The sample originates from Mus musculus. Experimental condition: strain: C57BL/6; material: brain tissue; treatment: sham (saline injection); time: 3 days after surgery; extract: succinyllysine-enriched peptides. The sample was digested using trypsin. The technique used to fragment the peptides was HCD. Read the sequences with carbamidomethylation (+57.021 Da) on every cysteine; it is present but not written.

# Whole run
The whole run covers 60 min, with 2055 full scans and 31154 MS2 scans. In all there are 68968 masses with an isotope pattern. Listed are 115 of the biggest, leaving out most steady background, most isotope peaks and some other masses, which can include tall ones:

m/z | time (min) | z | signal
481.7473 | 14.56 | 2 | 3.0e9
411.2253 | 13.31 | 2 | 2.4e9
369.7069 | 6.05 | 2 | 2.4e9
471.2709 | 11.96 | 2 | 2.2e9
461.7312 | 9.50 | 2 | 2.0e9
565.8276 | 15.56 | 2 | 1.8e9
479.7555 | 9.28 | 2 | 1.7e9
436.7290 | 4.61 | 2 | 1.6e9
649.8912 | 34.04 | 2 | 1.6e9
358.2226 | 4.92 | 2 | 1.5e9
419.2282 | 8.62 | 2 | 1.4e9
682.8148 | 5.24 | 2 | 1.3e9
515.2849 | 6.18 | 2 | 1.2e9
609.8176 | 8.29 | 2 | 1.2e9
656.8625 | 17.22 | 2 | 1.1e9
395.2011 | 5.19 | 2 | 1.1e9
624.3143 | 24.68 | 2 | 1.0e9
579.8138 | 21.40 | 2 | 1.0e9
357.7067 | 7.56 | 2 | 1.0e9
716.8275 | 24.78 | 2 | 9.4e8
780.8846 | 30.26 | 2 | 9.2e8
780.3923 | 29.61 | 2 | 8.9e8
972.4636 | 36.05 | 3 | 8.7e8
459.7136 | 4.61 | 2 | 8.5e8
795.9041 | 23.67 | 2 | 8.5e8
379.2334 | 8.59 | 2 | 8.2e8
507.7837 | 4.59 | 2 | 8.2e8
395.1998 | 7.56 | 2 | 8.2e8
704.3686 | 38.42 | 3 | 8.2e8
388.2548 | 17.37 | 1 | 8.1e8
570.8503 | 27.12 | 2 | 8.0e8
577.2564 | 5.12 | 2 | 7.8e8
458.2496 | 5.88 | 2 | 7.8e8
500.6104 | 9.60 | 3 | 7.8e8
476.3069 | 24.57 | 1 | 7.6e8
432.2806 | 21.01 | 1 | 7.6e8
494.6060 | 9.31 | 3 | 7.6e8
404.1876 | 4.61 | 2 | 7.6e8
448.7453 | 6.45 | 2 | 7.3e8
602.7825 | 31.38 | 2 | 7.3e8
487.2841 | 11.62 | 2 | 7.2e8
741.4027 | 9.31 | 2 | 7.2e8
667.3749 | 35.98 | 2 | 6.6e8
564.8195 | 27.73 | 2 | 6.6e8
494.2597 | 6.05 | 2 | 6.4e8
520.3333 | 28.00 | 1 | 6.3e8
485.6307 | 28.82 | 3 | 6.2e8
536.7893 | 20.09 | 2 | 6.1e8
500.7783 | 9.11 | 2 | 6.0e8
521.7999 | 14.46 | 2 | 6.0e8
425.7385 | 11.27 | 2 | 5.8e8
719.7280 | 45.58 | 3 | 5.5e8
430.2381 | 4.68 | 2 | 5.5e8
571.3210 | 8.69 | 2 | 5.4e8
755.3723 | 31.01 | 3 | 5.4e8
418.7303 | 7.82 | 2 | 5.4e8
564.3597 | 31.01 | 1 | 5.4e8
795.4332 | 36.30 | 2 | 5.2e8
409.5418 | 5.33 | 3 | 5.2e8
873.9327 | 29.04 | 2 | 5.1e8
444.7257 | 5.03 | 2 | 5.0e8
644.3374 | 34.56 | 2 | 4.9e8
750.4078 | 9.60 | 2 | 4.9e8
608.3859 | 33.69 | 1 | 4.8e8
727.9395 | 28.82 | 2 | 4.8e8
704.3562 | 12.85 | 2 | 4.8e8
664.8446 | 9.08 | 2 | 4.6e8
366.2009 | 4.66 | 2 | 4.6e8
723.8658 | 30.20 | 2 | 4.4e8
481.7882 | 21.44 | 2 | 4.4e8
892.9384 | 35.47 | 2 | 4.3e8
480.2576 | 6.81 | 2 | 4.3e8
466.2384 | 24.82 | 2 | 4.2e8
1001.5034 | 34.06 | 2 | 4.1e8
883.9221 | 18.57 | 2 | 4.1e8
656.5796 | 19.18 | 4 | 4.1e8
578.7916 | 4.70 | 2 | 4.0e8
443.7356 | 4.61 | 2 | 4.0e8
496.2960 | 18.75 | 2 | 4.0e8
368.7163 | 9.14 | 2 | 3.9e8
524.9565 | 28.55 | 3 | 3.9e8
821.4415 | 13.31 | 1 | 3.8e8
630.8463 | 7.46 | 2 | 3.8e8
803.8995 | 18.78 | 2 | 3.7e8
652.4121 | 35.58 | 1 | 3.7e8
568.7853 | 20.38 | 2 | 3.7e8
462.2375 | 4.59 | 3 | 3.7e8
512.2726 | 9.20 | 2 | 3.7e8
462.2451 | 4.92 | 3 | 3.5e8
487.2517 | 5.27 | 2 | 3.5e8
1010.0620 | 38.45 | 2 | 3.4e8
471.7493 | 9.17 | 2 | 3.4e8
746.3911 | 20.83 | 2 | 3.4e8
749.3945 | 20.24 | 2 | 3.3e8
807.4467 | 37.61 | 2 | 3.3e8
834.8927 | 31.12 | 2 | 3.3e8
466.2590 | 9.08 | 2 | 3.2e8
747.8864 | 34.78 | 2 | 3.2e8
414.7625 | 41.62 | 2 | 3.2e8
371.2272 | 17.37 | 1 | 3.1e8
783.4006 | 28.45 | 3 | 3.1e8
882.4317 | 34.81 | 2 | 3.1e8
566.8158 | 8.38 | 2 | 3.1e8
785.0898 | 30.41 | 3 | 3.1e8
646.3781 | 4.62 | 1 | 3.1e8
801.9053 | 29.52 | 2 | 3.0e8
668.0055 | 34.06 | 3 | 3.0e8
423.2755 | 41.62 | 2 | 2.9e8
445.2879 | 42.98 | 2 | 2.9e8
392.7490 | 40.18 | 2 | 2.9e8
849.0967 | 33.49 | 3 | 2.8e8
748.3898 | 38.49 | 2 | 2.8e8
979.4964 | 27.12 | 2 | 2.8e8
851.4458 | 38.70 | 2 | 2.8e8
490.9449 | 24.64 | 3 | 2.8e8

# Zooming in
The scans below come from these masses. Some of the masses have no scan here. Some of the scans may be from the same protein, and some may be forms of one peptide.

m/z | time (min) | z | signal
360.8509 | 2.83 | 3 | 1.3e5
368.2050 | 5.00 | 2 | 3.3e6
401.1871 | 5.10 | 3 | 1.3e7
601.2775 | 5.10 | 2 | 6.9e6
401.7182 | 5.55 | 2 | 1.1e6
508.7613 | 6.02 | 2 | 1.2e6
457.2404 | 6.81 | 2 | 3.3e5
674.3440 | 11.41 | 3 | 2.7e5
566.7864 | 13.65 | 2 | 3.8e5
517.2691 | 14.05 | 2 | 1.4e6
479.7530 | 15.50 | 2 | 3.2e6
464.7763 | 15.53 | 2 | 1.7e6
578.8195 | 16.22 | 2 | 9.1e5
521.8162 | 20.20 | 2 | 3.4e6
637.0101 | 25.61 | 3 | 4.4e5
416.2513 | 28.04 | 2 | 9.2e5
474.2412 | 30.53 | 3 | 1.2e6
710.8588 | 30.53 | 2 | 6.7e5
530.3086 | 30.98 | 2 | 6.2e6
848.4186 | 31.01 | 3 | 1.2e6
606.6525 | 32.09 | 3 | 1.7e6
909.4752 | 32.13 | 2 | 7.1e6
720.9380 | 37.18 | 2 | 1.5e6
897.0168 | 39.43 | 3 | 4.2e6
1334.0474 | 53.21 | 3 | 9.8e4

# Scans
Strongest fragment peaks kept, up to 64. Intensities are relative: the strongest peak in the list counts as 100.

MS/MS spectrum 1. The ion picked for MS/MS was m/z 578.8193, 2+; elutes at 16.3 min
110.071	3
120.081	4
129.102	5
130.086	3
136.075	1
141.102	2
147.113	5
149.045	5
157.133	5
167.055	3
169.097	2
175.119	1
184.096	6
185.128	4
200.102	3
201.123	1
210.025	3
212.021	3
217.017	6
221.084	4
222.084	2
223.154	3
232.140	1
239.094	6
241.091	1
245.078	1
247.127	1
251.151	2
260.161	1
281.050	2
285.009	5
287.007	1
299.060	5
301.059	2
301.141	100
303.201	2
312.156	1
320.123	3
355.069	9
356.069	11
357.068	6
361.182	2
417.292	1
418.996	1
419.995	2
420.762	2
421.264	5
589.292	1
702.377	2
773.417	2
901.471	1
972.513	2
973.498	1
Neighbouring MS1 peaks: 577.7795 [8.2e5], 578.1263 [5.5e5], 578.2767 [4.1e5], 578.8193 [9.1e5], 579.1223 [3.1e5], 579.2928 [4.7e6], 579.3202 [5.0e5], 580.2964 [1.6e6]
Peak annotations: 157.133 (a2); 175.119 (y1); 185.128 (b2); 232.140 (y2); 361.182 (y3); 589.292 (y4); 702.377 (y5); 773.417 (y6); 901.471 (y7); 972.513 (y8)
Shortlist: {"ALAQALK[Succinyl]EGR": 0.90}

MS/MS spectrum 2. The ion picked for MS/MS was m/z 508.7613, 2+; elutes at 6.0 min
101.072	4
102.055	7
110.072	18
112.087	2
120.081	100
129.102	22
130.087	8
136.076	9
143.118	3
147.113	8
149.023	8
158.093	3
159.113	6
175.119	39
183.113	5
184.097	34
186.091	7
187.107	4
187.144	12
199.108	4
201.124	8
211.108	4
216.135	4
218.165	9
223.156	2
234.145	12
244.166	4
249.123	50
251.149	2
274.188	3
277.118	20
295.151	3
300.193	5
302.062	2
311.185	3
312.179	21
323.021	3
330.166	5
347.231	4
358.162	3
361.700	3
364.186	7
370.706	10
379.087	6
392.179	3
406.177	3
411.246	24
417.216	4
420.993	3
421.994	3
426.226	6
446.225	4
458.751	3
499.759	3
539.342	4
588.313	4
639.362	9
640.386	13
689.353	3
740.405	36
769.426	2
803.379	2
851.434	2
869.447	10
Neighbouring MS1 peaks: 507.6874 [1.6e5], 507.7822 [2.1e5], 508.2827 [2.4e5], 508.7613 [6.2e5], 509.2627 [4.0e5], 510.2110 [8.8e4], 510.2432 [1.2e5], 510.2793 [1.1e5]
Peak annotations: 102.055 (immonium E); 110.072 (immonium H); 112.087 (immonium R-NH3); 120.081 (immonium F); 158.093 (y1-NH3); 175.119 (y1); 249.123 (a2); 277.118 (b2); 295.151 (y2-NH3); 312.179 (y2); 330.166 (internal TK[Succinyl]); 361.700 (y5-H2O^2); 370.706 (y5^2); 411.246 (y3); 426.226 (y6-H2O^2); 499.759 (p-H2O^2); 639.362 (y4); 740.405 (y5); 851.434 (y6-H2O); 869.447 (y6)
Shortlist: {"FETK[Succinyl]VHR": 0.99}

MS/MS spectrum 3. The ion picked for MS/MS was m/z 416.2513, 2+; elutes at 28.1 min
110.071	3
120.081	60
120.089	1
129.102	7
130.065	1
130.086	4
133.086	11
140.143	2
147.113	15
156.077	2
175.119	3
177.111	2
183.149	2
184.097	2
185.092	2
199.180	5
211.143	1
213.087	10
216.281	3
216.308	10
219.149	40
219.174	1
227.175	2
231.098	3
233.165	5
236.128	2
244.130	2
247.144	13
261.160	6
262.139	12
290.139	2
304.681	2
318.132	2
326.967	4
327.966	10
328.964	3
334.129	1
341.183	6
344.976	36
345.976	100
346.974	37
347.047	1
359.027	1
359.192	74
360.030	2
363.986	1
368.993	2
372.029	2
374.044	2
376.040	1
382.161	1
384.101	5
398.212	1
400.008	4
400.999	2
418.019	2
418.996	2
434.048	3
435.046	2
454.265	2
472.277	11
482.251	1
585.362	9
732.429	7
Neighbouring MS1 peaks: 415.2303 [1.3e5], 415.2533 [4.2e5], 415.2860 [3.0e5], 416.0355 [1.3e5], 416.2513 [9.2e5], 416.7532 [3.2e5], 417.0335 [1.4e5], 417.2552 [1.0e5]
Peak annotations: 120.081 (immonium F); 129.102 (y1-H2O); 130.086 (y1-NH3); 147.113 (y1); 183.149 (internal LP-CO); 185.092 (internal PD-CO); 199.180 (internal LL-CO); 211.143 (internal LP); 213.087 (internal PD); 219.149 (a2); 227.175 (internal LL); 233.165 (internal FL-CO); 244.130 (y2-H2O); 247.144 (b2); 261.160 (internal FL); 262.139 (y2); 341.183 (y3-H2O); 359.192 (y3); 454.265 (y4-H2O); 472.277 (y4); 585.362 (y5); 732.429 (y6)
Shortlist: {"VFLLPDK": 0.99}

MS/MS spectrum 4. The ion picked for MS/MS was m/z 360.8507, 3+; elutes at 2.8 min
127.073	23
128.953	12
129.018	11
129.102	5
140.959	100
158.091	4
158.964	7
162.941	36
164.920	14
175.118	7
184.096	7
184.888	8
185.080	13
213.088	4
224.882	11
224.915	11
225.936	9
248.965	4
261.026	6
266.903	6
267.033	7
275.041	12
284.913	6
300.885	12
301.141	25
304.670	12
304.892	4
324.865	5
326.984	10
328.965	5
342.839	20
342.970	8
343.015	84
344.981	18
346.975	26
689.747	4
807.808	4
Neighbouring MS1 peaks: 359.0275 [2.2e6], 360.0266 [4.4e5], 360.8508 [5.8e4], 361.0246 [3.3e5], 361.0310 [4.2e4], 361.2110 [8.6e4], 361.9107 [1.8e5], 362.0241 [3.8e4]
Peak annotations: -
Shortlist: no peptide assigned

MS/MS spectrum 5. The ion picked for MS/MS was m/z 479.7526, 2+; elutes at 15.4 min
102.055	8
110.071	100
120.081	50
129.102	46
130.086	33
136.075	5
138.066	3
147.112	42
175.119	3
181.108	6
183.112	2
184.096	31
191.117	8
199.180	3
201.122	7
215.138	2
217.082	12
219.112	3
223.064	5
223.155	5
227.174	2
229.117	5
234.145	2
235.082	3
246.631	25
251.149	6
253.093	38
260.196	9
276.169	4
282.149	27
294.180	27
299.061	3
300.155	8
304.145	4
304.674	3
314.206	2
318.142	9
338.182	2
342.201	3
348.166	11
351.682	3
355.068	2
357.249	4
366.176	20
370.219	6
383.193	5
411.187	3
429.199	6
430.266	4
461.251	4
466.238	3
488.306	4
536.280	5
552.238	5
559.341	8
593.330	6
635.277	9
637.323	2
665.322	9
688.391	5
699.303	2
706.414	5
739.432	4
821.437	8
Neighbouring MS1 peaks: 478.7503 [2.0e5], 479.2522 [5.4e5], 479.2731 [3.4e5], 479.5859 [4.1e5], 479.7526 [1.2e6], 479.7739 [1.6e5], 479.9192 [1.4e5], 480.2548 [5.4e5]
Peak annotations: 102.055 (immonium E); 110.071 (immonium H); 120.081 (immonium F); 129.102 (y1-H2O); 130.086 (y1-NH3); 147.112 (y1); 199.180 (internal II-CO); 201.122 (internal DI-CO); 227.174 (internal II); 229.117 (internal DI); 235.082 (b2-H2O); 253.093 (b2); 276.169 (y2-H2O); 294.180 (y2); 300.155 (internal IGE); 338.182 (a3); 342.201 (internal DII); 348.166 (b3-H2O); 366.176 (b3); 461.251 (b4-H2O); 536.280 (b5); 593.330 (y5); 665.322 (b6); 706.414 (y6); 821.437 (y7)
Shortlist: {"HDIIGEFK": 0.99}

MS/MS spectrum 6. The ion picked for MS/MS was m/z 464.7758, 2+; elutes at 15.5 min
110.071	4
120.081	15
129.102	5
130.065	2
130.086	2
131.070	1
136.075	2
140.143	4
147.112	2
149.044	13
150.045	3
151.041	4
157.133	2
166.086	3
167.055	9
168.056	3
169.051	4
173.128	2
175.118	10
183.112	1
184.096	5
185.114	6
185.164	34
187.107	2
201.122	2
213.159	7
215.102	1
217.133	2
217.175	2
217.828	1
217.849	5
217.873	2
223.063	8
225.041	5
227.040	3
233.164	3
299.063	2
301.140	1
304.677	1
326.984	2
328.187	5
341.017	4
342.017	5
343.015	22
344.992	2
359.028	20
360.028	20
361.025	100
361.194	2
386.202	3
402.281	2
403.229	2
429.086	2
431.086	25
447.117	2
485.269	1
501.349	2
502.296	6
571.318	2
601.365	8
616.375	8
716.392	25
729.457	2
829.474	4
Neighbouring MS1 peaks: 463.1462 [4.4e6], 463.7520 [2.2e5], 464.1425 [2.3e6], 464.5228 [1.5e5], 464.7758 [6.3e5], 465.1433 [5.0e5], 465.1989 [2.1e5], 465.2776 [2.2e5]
Peak annotations: 175.118 (y1); 185.164 (a2); 213.159 (b2); 328.187 (b3); 386.202 (y2-NH3); 403.229 (y2); 485.269 (y3-NH3); 502.296 (y3); 601.365 (y4); 716.392 (y5); 829.474 (y6)
Shortlist: {"VLDVVK[Succinyl]R": 0.99}

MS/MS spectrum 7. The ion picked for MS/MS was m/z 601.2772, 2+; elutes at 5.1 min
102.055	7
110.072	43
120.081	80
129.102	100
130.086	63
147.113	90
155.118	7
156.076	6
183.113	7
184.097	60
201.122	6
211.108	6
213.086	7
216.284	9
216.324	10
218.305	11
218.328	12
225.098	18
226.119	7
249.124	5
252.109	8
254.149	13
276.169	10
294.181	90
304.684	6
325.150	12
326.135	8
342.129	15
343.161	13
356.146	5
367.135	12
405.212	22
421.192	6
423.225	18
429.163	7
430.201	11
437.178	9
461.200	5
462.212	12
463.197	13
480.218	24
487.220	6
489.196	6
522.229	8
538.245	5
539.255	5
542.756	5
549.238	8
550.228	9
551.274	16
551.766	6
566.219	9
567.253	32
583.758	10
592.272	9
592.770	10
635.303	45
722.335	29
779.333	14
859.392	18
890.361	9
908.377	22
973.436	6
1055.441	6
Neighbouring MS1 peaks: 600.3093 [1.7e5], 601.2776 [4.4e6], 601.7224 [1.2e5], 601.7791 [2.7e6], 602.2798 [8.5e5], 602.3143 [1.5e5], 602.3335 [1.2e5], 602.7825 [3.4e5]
Peak annotations: 102.055 (immonium E); 110.072 (immonium H); 120.081 (immonium F); 129.102 (y1-H2O); 130.086 (y1-NH3); 147.113 (y1); 201.122 (a1); 213.086 (internal PD); 225.098 (internal HS); 252.109 (internal NH); 276.169 (y2-H2O); 294.181 (y2); 325.150 (b2-H2O); 326.135 (b2-NH3); 342.129 (internal PDE); 343.161 (b2); 405.212 (y3-H2O); 421.192 (y7-H2O^2); 423.225 (y3); 429.163 (internal SPDE); 430.201 (y7^2); 437.178 (internal HSPD); 462.212 (b3-H2O); 463.197 (b3-NH3); 480.218 (b3); 487.220 (y8^2); 489.196 (internal PDEF); 538.245 (y4); 539.255 (a4); 549.238 (b4-H2O); 550.228 (b4-NH3); 567.253 (b4); 592.272 (p-H2O^2); 592.770 (p-NH3^2); 635.303 (y5); 722.335 (y6); 779.333 (b6); 859.392 (y7); 890.361 (b7-H2O); 908.377 (b7); 973.436 (y8); 1055.441 (b8)
Shortlist: {"K[Succinyl]NHSPDEFK": 0.99}

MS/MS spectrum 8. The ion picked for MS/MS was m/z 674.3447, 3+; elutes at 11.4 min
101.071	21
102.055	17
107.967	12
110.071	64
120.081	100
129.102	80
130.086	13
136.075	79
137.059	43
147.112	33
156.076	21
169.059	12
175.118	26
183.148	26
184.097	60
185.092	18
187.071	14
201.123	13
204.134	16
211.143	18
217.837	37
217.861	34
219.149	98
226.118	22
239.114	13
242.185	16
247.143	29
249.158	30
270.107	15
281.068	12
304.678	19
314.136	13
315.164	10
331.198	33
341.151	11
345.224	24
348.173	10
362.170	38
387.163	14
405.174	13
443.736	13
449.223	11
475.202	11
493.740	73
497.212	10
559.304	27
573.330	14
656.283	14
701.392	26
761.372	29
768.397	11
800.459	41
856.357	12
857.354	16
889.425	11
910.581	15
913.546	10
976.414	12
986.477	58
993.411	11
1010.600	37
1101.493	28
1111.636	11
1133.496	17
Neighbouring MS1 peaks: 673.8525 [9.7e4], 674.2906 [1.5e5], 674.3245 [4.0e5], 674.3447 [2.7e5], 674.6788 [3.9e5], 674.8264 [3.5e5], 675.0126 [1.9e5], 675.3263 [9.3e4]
Peak annotations: 101.071 (immonium Q); 102.055 (a1); 110.071 (immonium H); 136.075 (immonium Y); 169.059 (b2-H2O); 175.118 (y1); 187.071 (b2); 270.107 (b3-H2O); 345.224 (y3); 387.163 (b7^2); 497.212 (b9-H2O^2); 573.330 (y4); 701.392 (y5); 800.459 (y6); 913.546 (y7); 993.411 (b9-H2O); 1010.600 (y8); 1111.636 (y9)
Shortlist: {"EGTYQGHHTPIVQK[Succinyl]GLR": 0.99}

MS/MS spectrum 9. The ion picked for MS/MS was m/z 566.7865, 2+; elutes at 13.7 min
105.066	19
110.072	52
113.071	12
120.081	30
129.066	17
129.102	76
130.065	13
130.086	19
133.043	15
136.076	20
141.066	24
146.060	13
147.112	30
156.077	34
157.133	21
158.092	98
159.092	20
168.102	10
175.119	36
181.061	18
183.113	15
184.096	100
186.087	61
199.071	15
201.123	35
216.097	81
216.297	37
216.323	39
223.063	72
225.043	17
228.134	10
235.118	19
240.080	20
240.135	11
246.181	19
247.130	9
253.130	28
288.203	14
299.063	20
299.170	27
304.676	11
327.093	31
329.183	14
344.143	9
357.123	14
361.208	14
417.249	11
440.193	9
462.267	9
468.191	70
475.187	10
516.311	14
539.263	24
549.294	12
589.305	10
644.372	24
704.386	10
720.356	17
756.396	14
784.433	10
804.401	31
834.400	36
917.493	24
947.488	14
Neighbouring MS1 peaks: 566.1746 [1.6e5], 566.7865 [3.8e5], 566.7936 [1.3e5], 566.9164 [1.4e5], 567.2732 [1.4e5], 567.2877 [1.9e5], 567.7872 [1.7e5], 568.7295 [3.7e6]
Peak annotations: 129.102 (y1-H2O); 130.086 (y1-NH3); 147.112 (y1); 158.092 (a2); 186.087 (b2); 246.181 (y2); 299.170 (b3); 361.208 (y3); 475.187 (internal MK[Succinyl]D); 720.356 (y5); 834.400 (y6); 947.488 (y7)
Shortlist: {"NAINMK[Succinyl]DVK": 0.99}

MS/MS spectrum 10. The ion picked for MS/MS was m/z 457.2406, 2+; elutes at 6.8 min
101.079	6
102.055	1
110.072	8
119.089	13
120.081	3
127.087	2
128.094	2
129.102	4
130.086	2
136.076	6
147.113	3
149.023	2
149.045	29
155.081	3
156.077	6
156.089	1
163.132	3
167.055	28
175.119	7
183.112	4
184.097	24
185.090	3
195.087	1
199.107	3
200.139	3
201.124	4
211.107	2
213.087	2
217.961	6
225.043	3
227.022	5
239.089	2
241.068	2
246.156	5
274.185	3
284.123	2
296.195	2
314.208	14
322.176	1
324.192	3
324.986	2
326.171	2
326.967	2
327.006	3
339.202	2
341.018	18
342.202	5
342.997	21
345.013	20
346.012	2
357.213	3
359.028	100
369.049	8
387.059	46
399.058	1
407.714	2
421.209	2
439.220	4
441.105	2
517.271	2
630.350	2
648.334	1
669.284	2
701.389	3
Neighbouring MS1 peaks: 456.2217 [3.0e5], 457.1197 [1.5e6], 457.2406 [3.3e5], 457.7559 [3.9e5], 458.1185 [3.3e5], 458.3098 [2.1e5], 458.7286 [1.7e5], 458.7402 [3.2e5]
Peak annotations: 175.119 (y1); 185.090 (a2); 213.087 (b2); 284.123 (b3); 517.271 (y3); 630.350 (y4); 701.389 (y5)
Shortlist: {"DPALK[Succinyl]NR": 0.90}

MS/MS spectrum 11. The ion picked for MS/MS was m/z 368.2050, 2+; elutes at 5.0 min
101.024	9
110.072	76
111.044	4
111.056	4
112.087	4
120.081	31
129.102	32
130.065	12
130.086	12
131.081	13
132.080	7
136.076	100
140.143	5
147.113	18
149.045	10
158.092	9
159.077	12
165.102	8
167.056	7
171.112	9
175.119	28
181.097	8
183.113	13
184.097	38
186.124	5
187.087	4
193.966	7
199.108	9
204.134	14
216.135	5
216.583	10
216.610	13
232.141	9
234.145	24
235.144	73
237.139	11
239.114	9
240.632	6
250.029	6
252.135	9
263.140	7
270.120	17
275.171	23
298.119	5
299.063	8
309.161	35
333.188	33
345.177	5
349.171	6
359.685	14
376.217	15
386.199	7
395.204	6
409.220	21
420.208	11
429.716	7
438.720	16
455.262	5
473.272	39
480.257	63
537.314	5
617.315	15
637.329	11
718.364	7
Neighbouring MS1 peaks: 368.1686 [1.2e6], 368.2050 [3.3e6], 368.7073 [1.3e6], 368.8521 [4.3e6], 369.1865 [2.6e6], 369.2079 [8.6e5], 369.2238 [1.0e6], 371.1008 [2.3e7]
Peak annotations: 129.102 (y1-H2O); 130.086 (y1-NH3); 136.076 (immonium Y); 147.113 (y1); 186.124 (y2-H2O); 204.134 (y2); 235.144 (a2); 237.139 (y5^2); 263.140 (b2); 275.171 (y3); 376.217 (y4); 455.262 (y5-H2O); 473.272 (y5)
Shortlist: {"YVPTAGK": 0.85}

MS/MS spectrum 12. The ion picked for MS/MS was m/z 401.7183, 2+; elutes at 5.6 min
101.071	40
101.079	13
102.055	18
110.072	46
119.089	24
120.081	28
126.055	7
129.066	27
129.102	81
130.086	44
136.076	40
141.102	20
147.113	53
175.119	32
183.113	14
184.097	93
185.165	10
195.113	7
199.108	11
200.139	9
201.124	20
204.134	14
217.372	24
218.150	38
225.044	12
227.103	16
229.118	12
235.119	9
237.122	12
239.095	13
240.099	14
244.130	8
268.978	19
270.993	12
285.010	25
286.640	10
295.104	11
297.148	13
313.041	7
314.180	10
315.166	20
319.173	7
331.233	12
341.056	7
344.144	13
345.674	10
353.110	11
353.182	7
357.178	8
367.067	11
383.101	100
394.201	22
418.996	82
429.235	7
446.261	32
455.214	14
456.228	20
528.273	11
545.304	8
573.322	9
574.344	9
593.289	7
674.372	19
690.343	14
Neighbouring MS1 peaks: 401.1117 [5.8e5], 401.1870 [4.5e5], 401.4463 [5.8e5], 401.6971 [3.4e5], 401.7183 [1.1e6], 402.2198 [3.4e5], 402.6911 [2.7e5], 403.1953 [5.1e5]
Peak annotations: 101.071 (a2); 129.066 (b2); 129.102 (y1-H2O); 130.086 (y1-NH3); 147.113 (y1); 200.139 (y2-H2O); 201.124 (y2-NH3); 218.150 (y2); 331.233 (y3); 357.178 (b3); 429.235 (y4-NH3); 446.261 (y4); 674.372 (y5)
Shortlist: {"GAK[Succinyl]DIAK": 0.99}

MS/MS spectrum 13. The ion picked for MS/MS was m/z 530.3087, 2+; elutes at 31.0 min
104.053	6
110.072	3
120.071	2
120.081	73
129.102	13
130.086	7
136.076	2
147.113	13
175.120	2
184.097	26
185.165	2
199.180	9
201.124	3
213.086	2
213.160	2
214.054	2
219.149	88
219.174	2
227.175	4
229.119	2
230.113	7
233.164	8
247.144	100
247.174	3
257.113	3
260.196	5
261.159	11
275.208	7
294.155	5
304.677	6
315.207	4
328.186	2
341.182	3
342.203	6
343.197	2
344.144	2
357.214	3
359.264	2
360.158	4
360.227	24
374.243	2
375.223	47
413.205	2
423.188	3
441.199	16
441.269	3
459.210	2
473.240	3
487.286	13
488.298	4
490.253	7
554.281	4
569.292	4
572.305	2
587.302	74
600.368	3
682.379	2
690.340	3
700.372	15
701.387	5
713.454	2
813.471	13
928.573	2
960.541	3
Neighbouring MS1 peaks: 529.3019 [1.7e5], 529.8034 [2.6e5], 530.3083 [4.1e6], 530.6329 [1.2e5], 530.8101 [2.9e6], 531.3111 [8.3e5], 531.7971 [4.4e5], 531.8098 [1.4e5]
Relative to scan 3, the neutral mass is about 228.11 Da heavier. Recurring here: that scan's b2 and y1. Moved by the same mass: scan 3's y2 to 490.253 (y3 here), y3 to 587.302 (y4 here), y5 to 813.471 (y6 here), y6 to 960.541 (y7 here).
Peak annotations: 120.081 (immonium F); 129.102 (y1-H2O); 130.086 (y1-NH3); 147.113 (y1); 199.180 (internal LL-CO); 213.086 (internal PD); 219.149 (a2); 227.175 (internal LL); 233.164 (internal FL-CO); 247.144 (b2); 261.159 (internal FL); 294.155 (y4^2); 344.144 (internal DK[Succinyl]); 357.214 (y2-H2O); 360.227 (b3); 374.243 (internal FLL); 375.223 (y2); 441.199 (internal PDK[Succinyl]); 490.253 (y3); 554.281 (internal LPDK[Succinyl]); 569.292 (y4-H2O); 587.302 (y4); 682.379 (y5-H2O); 813.471 (y6); 960.541 (y7)
Shortlist: {"VFLLPDK[Succinyl]K": 0.98}

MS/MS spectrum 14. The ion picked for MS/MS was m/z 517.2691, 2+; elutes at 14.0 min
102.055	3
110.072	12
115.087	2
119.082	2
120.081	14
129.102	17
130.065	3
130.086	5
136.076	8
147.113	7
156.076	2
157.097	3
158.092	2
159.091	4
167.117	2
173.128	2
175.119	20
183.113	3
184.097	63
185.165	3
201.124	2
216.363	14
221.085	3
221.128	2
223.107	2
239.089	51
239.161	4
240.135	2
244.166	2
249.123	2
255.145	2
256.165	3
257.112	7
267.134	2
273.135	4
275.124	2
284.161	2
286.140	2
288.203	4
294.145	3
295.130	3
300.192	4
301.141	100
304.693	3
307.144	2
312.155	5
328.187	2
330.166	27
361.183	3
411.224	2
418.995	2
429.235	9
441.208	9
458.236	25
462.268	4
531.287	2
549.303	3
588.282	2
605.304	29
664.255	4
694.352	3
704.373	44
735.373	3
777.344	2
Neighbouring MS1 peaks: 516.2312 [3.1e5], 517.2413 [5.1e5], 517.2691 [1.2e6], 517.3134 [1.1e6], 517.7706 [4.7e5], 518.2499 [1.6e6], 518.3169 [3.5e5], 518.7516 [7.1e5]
Peak annotations: 102.055 (immonium E); 120.081 (immonium F); 158.092 (y1-NH3); 175.119 (y1); 312.155 (b2-H2O); 330.166 (b2); 361.183 (y3); 411.224 (b3-H2O); 429.235 (b3); 441.208 (y4-NH3); 458.236 (y4); 588.282 (y5-NH3); 605.304 (y5); 704.373 (y6)
Shortlist: {"TK[Succinyl]VFPGER": 0.99}

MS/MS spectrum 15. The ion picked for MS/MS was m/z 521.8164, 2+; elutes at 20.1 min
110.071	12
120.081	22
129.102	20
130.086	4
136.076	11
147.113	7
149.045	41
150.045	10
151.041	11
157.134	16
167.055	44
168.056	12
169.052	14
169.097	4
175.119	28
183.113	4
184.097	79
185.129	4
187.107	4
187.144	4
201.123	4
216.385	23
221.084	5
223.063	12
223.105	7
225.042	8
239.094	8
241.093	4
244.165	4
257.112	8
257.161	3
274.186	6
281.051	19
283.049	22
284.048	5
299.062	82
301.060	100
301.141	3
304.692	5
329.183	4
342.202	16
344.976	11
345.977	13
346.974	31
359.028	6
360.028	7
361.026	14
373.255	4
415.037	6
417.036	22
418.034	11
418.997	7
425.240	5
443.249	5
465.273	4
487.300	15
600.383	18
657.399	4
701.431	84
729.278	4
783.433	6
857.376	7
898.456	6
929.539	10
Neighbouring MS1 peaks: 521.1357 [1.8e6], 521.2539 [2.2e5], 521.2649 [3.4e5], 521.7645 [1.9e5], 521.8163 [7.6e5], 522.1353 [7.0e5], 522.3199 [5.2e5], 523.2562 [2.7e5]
Peak annotations: 175.119 (y1); 257.161 (y2-NH3); 274.186 (y2); 342.202 (b2); 373.255 (y3); 425.240 (b3-H2O); 443.249 (b3); 465.273 (y7^2); 487.300 (y4); 600.383 (y5); 701.431 (y6); 929.539 (y7)
Shortlist: {"LK[Succinyl]TINVVR": 0.99}

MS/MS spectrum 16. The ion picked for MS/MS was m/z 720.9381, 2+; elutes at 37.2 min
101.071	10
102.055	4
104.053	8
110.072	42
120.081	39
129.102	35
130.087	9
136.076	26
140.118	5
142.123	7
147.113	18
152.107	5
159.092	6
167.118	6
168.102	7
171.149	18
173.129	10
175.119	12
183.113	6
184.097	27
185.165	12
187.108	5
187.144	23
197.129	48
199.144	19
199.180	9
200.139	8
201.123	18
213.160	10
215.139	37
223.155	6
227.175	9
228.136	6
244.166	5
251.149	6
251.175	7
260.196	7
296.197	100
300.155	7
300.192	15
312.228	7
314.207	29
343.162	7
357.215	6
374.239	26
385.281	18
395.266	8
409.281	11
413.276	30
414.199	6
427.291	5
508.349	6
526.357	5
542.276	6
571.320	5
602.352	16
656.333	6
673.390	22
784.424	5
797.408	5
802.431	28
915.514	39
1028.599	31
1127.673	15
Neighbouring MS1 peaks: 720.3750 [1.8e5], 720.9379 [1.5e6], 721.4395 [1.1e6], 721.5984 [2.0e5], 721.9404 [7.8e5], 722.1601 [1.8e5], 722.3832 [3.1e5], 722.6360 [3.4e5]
Peak annotations: 102.055 (immonium E); 129.102 (y1-H2O); 130.087 (y1-NH3); 147.113 (y1); 171.149 (internal VV-CO); 173.129 (internal TV-CO); 183.113 (internal TV-H2O); 185.165 (internal VI-CO); 187.144 (a2); 197.129 (b2-H2O); 199.144 (internal VV); 199.180 (internal IL-CO); 200.139 (internal NL-CO); 201.123 (internal TV); 213.160 (internal VI); 215.139 (b2); 227.175 (internal IL); 228.136 (internal NL); 260.196 (y2); 296.197 (b3-H2O); 300.155 (internal AK[Succinyl]); 300.192 (internal TVV); 312.228 (internal VVI); 314.207 (b3); 343.162 (internal K[Succinyl]N); 357.215 (y3-NH3); 374.239 (y3); 385.281 (a4); 395.266 (b4-H2O); 413.276 (b4); 414.199 (internal AK[Succinyl]N); 508.349 (b5-H2O); 526.357 (b5); 602.352 (y4); 673.390 (y5); 784.424 (y6-H2O); 802.431 (y6); 915.514 (y7); 1028.599 (y8); 1127.673 (y9)
Shortlist: {"LTVVILEAK[Succinyl]NLK": 0.99}

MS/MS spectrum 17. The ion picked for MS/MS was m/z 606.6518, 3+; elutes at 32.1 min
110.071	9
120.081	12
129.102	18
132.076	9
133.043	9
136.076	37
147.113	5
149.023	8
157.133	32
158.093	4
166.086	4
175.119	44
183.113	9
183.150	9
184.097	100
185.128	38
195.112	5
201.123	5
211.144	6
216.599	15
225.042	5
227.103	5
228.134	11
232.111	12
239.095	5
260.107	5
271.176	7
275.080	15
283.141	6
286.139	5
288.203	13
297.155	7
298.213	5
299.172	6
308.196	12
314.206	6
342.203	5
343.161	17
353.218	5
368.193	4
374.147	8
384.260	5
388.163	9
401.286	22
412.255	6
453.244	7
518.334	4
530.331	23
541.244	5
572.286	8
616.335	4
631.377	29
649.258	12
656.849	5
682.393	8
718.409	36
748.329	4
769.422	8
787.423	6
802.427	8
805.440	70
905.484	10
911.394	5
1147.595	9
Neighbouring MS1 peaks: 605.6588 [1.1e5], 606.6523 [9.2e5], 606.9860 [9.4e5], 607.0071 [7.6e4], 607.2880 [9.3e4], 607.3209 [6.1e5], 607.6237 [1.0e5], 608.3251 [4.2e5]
Peak annotations: 133.043 (immonium C(cam)); 157.133 (a2); 158.093 (y1-NH3); 175.119 (y1); 185.128 (b2); 228.134 (internal LN); 232.111 (internal CV-CO); 260.107 (internal CV); 271.176 (y2-NH3); 275.080 (internal NC); 286.139 (internal GK[Succinyl]); 288.203 (y2); 298.213 (b3); 299.172 (internal ALN); 343.161 (internal GGK[Succinyl]); 374.147 (internal NCV); 384.260 (y3-NH3); 388.163 (internal LNC); 401.286 (y3); 412.255 (b4); 530.331 (y4); 572.286 (b5); 631.377 (y5); 718.409 (y6); 787.423 (y7-H2O); 805.440 (y7); 1147.595 (y10)
Shortlist: {"LALNCVGGK[Succinyl]SSTELLR": 0.99}

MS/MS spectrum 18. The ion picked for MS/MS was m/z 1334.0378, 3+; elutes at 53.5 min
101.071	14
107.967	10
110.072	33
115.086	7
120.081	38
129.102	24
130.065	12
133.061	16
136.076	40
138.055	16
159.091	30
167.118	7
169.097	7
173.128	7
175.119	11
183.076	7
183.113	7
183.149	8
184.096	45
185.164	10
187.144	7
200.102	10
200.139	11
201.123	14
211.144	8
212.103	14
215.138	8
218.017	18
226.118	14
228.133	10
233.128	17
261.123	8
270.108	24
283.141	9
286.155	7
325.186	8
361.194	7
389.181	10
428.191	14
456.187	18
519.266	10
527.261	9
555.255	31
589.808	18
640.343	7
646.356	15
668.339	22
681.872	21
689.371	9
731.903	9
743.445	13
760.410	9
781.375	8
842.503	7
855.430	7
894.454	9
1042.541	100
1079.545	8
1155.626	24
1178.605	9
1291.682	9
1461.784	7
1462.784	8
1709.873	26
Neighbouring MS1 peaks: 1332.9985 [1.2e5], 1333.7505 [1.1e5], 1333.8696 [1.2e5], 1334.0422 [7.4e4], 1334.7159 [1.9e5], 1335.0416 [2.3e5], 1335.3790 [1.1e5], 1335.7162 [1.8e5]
Peak annotations: 101.071 (immonium Q); 159.091 (immonium W); 175.119 (y1); 183.149 (a2); 211.144 (b2); 228.133 (internal AVG); 270.108 (internal PGD); 283.141 (internal PAN); 325.186 (internal PAVG); 361.194 (y2); 456.187 (internal PGDW); 519.266 (y4); 555.255 (internal PGDWV); 668.339 (internal PGDWVI); 689.371 (y6); 760.410 (y7); 855.430 (y16^2); 894.454 (b10); 1042.541 (y10); 1079.545 (b12); 1155.626 (y11); 1178.605 (b13); 1291.682 (b14); 1461.784 (b16); 1462.784 (b16 iso1); 1709.873 (y16)
Shortlist: {"LPAVGGNEGVGQVIAVGSSVSALK[Succinyl]PGDWVIPANAGLGTWR": 0.90}

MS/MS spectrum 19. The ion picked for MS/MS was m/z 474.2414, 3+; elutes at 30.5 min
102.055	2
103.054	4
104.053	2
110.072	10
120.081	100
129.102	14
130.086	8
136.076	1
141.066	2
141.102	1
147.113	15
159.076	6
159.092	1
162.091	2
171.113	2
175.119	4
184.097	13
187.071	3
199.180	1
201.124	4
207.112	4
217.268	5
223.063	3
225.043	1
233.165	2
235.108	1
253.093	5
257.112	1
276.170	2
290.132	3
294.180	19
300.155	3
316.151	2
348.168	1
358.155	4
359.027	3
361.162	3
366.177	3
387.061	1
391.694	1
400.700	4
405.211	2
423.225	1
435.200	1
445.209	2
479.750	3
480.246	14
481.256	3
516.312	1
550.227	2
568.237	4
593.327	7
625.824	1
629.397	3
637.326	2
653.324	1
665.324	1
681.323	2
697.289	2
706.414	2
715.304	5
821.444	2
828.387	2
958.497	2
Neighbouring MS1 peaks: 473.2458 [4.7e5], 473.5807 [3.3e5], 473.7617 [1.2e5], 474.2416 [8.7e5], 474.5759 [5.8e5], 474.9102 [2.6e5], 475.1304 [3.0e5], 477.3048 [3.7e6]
Relative to scan 5, the neutral mass is about 462.21 Da heavier. The peaks in common include that scan's y1, y2, y5, y6 and y7. Moved by the same mass: scan 5's b2 to 715.304 (b5 here), b3 to 828.387 (b6 here).
Peak annotations: 102.055 (immonium E); 110.072 (immonium H); 120.081 (immonium F); 129.102 (y1-H2O); 130.086 (y1-NH3); 147.113 (y1); 159.076 (internal GE-CO); 171.113 (internal IG); 187.071 (internal GE); 207.112 (a2); 235.108 (b2); 253.093 (internal HD); 276.170 (y2-H2O); 294.180 (y2); 300.155 (internal IGE); 316.151 (internal SK[Succinyl]); 358.155 (b5^2); 366.177 (internal K[Succinyl]H); 405.211 (y3-H2O); 423.225 (y3); 445.209 (b3-H2O); 479.750 (y8^2); 480.246 (y4); 568.237 (internal SK[Succinyl]HD); 593.327 (y5); 637.326 (y10^2); 697.289 (b5-H2O); 706.414 (y6); 715.304 (b5); 821.444 (y7); 828.387 (b6); 958.497 (y8)
Shortlist: {"FSK[Succinyl]HDIIGEFK": 0.99}

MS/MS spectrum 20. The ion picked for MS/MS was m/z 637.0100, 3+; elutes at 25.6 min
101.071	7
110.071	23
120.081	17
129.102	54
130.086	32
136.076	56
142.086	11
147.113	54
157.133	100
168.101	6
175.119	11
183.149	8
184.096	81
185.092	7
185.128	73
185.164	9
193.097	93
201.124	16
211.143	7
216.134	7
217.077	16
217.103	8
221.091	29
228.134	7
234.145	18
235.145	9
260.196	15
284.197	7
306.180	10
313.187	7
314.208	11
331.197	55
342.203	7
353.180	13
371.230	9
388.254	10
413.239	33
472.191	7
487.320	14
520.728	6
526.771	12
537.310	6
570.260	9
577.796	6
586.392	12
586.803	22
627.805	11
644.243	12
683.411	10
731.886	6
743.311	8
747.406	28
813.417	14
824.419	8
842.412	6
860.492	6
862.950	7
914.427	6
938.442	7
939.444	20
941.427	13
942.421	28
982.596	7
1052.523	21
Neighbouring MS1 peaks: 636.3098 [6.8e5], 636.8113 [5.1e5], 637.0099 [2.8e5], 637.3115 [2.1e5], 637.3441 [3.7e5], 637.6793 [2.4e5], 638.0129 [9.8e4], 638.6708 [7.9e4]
Peak annotations: 101.071 (immonium Q); 110.071 (immonium H); 129.102 (y1-H2O); 130.086 (y1-NH3); 136.076 (immonium Y); 147.113 (y1); 157.133 (a2); 185.128 (b2); 260.196 (y2); 284.197 (b3); 371.230 (y3-NH3); 388.254 (y3); 472.191 (internal YGNH); 487.320 (y4); 586.392 (y5); 731.886 (y13^2); 813.417 (y14^2); 862.950 (y15^2); 982.596 (y8)
Shortlist: {"ALVYGNHGDPAK[Succinyl]VVQLK": 0.99}

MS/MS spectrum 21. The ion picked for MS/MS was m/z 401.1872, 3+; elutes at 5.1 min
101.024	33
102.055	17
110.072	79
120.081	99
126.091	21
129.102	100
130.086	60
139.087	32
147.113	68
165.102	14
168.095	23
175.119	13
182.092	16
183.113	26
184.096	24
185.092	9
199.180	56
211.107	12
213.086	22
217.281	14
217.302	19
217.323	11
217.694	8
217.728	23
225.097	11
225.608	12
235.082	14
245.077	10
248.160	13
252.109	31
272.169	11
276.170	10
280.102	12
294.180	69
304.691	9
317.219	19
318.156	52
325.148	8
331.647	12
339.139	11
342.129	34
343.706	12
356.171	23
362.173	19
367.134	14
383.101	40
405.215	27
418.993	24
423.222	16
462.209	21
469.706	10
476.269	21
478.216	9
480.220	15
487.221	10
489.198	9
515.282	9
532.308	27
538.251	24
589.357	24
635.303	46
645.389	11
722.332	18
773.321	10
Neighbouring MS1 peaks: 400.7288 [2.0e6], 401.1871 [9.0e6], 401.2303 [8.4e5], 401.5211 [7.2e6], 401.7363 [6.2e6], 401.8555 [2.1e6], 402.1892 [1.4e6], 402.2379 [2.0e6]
Same neutral mass as scan 7, in a different charge state and at about the same time. Recurring here: scan 7's b3, y1, y2, y3, y4, y5, y6 and y8^2.
Peak annotations: 102.055 (immonium E); 110.072 (immonium H); 120.081 (immonium F); 129.102 (y1-H2O); 130.086 (y1-NH3); 147.113 (y1); 276.170 (y2-H2O); 294.180 (y2); 318.156 (y5^2); 325.148 (b2-H2O); 339.139 (internal NHS); 342.129 (internal PDE); 405.215 (y3-H2O); 423.222 (y3); 462.209 (b3-H2O); 478.216 (y8-H2O^2); 480.220 (b3); 487.221 (y8^2); 489.198 (internal PDEF); 538.251 (y4); 635.303 (y5); 722.332 (y6)
Shortlist: {"K[Succinyl]NHSPDEFK": 0.99}

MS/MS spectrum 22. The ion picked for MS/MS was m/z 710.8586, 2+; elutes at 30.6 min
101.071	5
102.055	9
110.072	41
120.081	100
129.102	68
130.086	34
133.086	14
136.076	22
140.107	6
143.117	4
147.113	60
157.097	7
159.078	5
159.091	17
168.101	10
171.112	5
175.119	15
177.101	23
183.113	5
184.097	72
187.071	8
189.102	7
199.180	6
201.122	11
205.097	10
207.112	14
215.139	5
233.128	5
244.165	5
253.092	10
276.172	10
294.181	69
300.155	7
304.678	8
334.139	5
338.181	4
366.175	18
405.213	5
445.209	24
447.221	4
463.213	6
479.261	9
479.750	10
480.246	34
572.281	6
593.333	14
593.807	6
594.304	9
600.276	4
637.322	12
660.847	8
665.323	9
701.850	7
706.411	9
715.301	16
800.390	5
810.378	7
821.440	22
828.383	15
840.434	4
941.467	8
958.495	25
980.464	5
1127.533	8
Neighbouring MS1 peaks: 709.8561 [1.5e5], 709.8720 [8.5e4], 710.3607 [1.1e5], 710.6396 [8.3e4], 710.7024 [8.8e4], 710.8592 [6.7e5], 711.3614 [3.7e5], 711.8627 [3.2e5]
Same neutral mass as scan 19, in a different charge state and at about the same time. Recurring here: that scan's y2, y4, y5, y6, y7, y8, y8^2 and y10^2.
Peak annotations: 102.055 (immonium E); 110.072 (immonium H); 120.081 (immonium F); 129.102 (y1-H2O); 130.086 (y1-NH3); 143.117 (internal IG-CO); 147.113 (y1); 159.078 (internal GE-CO); 171.112 (internal IG); 187.071 (internal GE); 207.112 (a2); 253.092 (internal HD); 276.172 (y2-H2O); 294.181 (y2); 300.155 (internal IGE); 334.139 (internal GEF); 338.181 (internal K[Succinyl]H-CO); 366.175 (internal K[Succinyl]H); 405.213 (y3-H2O); 445.209 (b3-H2O); 447.221 (internal IGEF); 463.213 (b3); 479.261 (internal HDII); 479.750 (y8^2); 480.246 (y4); 572.281 (a4); 593.333 (y5); 593.807 (y9^2); 594.304 (y9^2 iso1); 600.276 (b4); 637.322 (y10^2); 701.850 (p-H2O^2); 706.411 (y6); 715.301 (b5); 800.390 (a6); 810.378 (b6-H2O); 821.440 (y7); 828.383 (b6); 941.467 (b7); 958.495 (y8); 1127.533 (b9)
Shortlist: {"FSK[Succinyl]HDIIGEFK": 0.99}

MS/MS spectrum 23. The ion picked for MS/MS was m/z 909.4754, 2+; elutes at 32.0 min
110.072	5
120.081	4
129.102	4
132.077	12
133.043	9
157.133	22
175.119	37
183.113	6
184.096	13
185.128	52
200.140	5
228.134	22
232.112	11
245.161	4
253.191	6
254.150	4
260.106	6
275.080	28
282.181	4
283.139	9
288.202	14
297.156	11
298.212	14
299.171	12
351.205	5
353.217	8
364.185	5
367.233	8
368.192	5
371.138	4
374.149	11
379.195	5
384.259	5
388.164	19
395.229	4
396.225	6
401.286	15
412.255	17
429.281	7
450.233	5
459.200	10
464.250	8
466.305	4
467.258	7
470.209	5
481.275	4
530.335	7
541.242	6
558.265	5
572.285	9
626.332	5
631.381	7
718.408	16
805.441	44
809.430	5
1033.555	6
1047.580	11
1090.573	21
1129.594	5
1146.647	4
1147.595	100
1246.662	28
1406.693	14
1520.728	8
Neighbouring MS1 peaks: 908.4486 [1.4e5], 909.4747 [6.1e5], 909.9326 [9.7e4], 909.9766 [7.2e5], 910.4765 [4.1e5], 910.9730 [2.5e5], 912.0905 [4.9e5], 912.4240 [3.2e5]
The same neutral mass as scan 17, in a different charge state and at about the same time. Recurring here: that scan's b5, y1, y2, y3, y5, y6, y7 and y10.
Peak annotations: 133.043 (immonium C(cam)); 157.133 (a2); 175.119 (y1); 185.128 (b2); 200.140 (internal LN-CO); 228.134 (internal LN); 232.112 (internal CV-CO); 260.106 (internal CV); 275.080 (internal NC); 288.202 (y2); 298.212 (b3); 299.171 (internal ALN); 374.149 (internal NCV); 384.259 (y3-NH3); 388.164 (internal LNC); 395.229 (b4-NH3); 401.286 (y3); 412.255 (b4); 459.200 (internal ALNC); 572.285 (b5); 631.381 (y5); 718.408 (y6); 805.441 (y7); 1033.555 (y8); 1090.573 (y9); 1147.595 (y10); 1246.662 (y11); 1406.693 (y12); 1520.728 (y13)
Shortlist: {"LALNCVGGK[Succinyl]SSTELLR": 0.99}

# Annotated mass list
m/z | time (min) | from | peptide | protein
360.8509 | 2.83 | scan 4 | unassigned | -
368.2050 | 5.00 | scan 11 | YVPTAGK | Syt1 (or a close relative)
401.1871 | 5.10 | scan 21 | K[Succinyl]NHSPDEFK | Mecr
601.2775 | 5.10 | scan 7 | K[Succinyl]NHSPDEFK | Mecr
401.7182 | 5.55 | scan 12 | GAK[Succinyl]DIAK | Sv2a (or a close relative)
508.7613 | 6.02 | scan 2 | FETK[Succinyl]VHR | Syt1
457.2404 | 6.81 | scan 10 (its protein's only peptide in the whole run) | DPALK[Succinyl]NR | Cntfr (rests on one peptide)
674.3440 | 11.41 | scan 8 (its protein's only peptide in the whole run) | EGTYQGHHTPIVQK[Succinyl]GLR | mt-Co3 (rests on one peptide)
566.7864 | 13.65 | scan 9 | NAINMK[Succinyl]DVK | Syt1
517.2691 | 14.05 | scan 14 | TK[Succinyl]VFPGER | Sv2a
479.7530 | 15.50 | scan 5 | HDIIGEFK | Syt1
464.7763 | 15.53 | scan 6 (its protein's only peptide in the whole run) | VLDVVK[Succinyl]R | Thnsl1 (rests on one peptide)
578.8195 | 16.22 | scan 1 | ALAQALK[Succinyl]EGR | Ctbp1 (or a close relative)
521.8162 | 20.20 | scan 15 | LK[Succinyl]TINVVR | Mecr
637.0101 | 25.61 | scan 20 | ALVYGNHGDPAK[Succinyl]VVQLK | Mecr
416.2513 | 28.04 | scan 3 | VFLLPDK | Syt1 (or a close relative)
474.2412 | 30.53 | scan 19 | FSK[Succinyl]HDIIGEFK | Syt1
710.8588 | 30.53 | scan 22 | FSK[Succinyl]HDIIGEFK | Syt1
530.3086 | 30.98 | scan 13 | VFLLPDK[Succinyl]K | Syt1 (or a close relative)
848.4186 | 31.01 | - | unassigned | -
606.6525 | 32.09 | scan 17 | LALNCVGGK[Succinyl]SSTELLR | Mecr
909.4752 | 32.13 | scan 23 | LALNCVGGK[Succinyl]SSTELLR | Mecr
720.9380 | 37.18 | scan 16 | LTVVILEAK[Succinyl]NLK | Syt1
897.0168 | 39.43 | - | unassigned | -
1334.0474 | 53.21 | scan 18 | LPAVGGNEGVGQVIAVGSSVSALK[Succinyl]PGDWVIPANAGLGTWR | Mecr

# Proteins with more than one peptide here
- Scans 2, 3, 5, 9, 11, 13, 16, 19 and 22: 8 peptides of Synaptotagmin-1 (Syt1, P46096). These scans cover residues 99-107, 183-190, 193-199, 234-244 and 282-300 of its 421 residues. 3 of the peptides could also come from a close relative.
- Scans 7, 15, 17, 18, 20, 21 and 23: 5 peptides of Enoyl-[acyl-carrier-protein] reductase, mitochondrial (Mecr, Q9DCS3). These scans cover residues 45-61, 100-139, 209-216, 259-274 and 317-325 of its 373 residues.
- Scans 12 and 14: 2 peptides of Synaptic vesicle glycoprotein 2A (Sv2a, Q9JIS5). These scans cover residues 14-20 and 484-491 of its 742 residues. 1 of the peptides could also come from a close relative.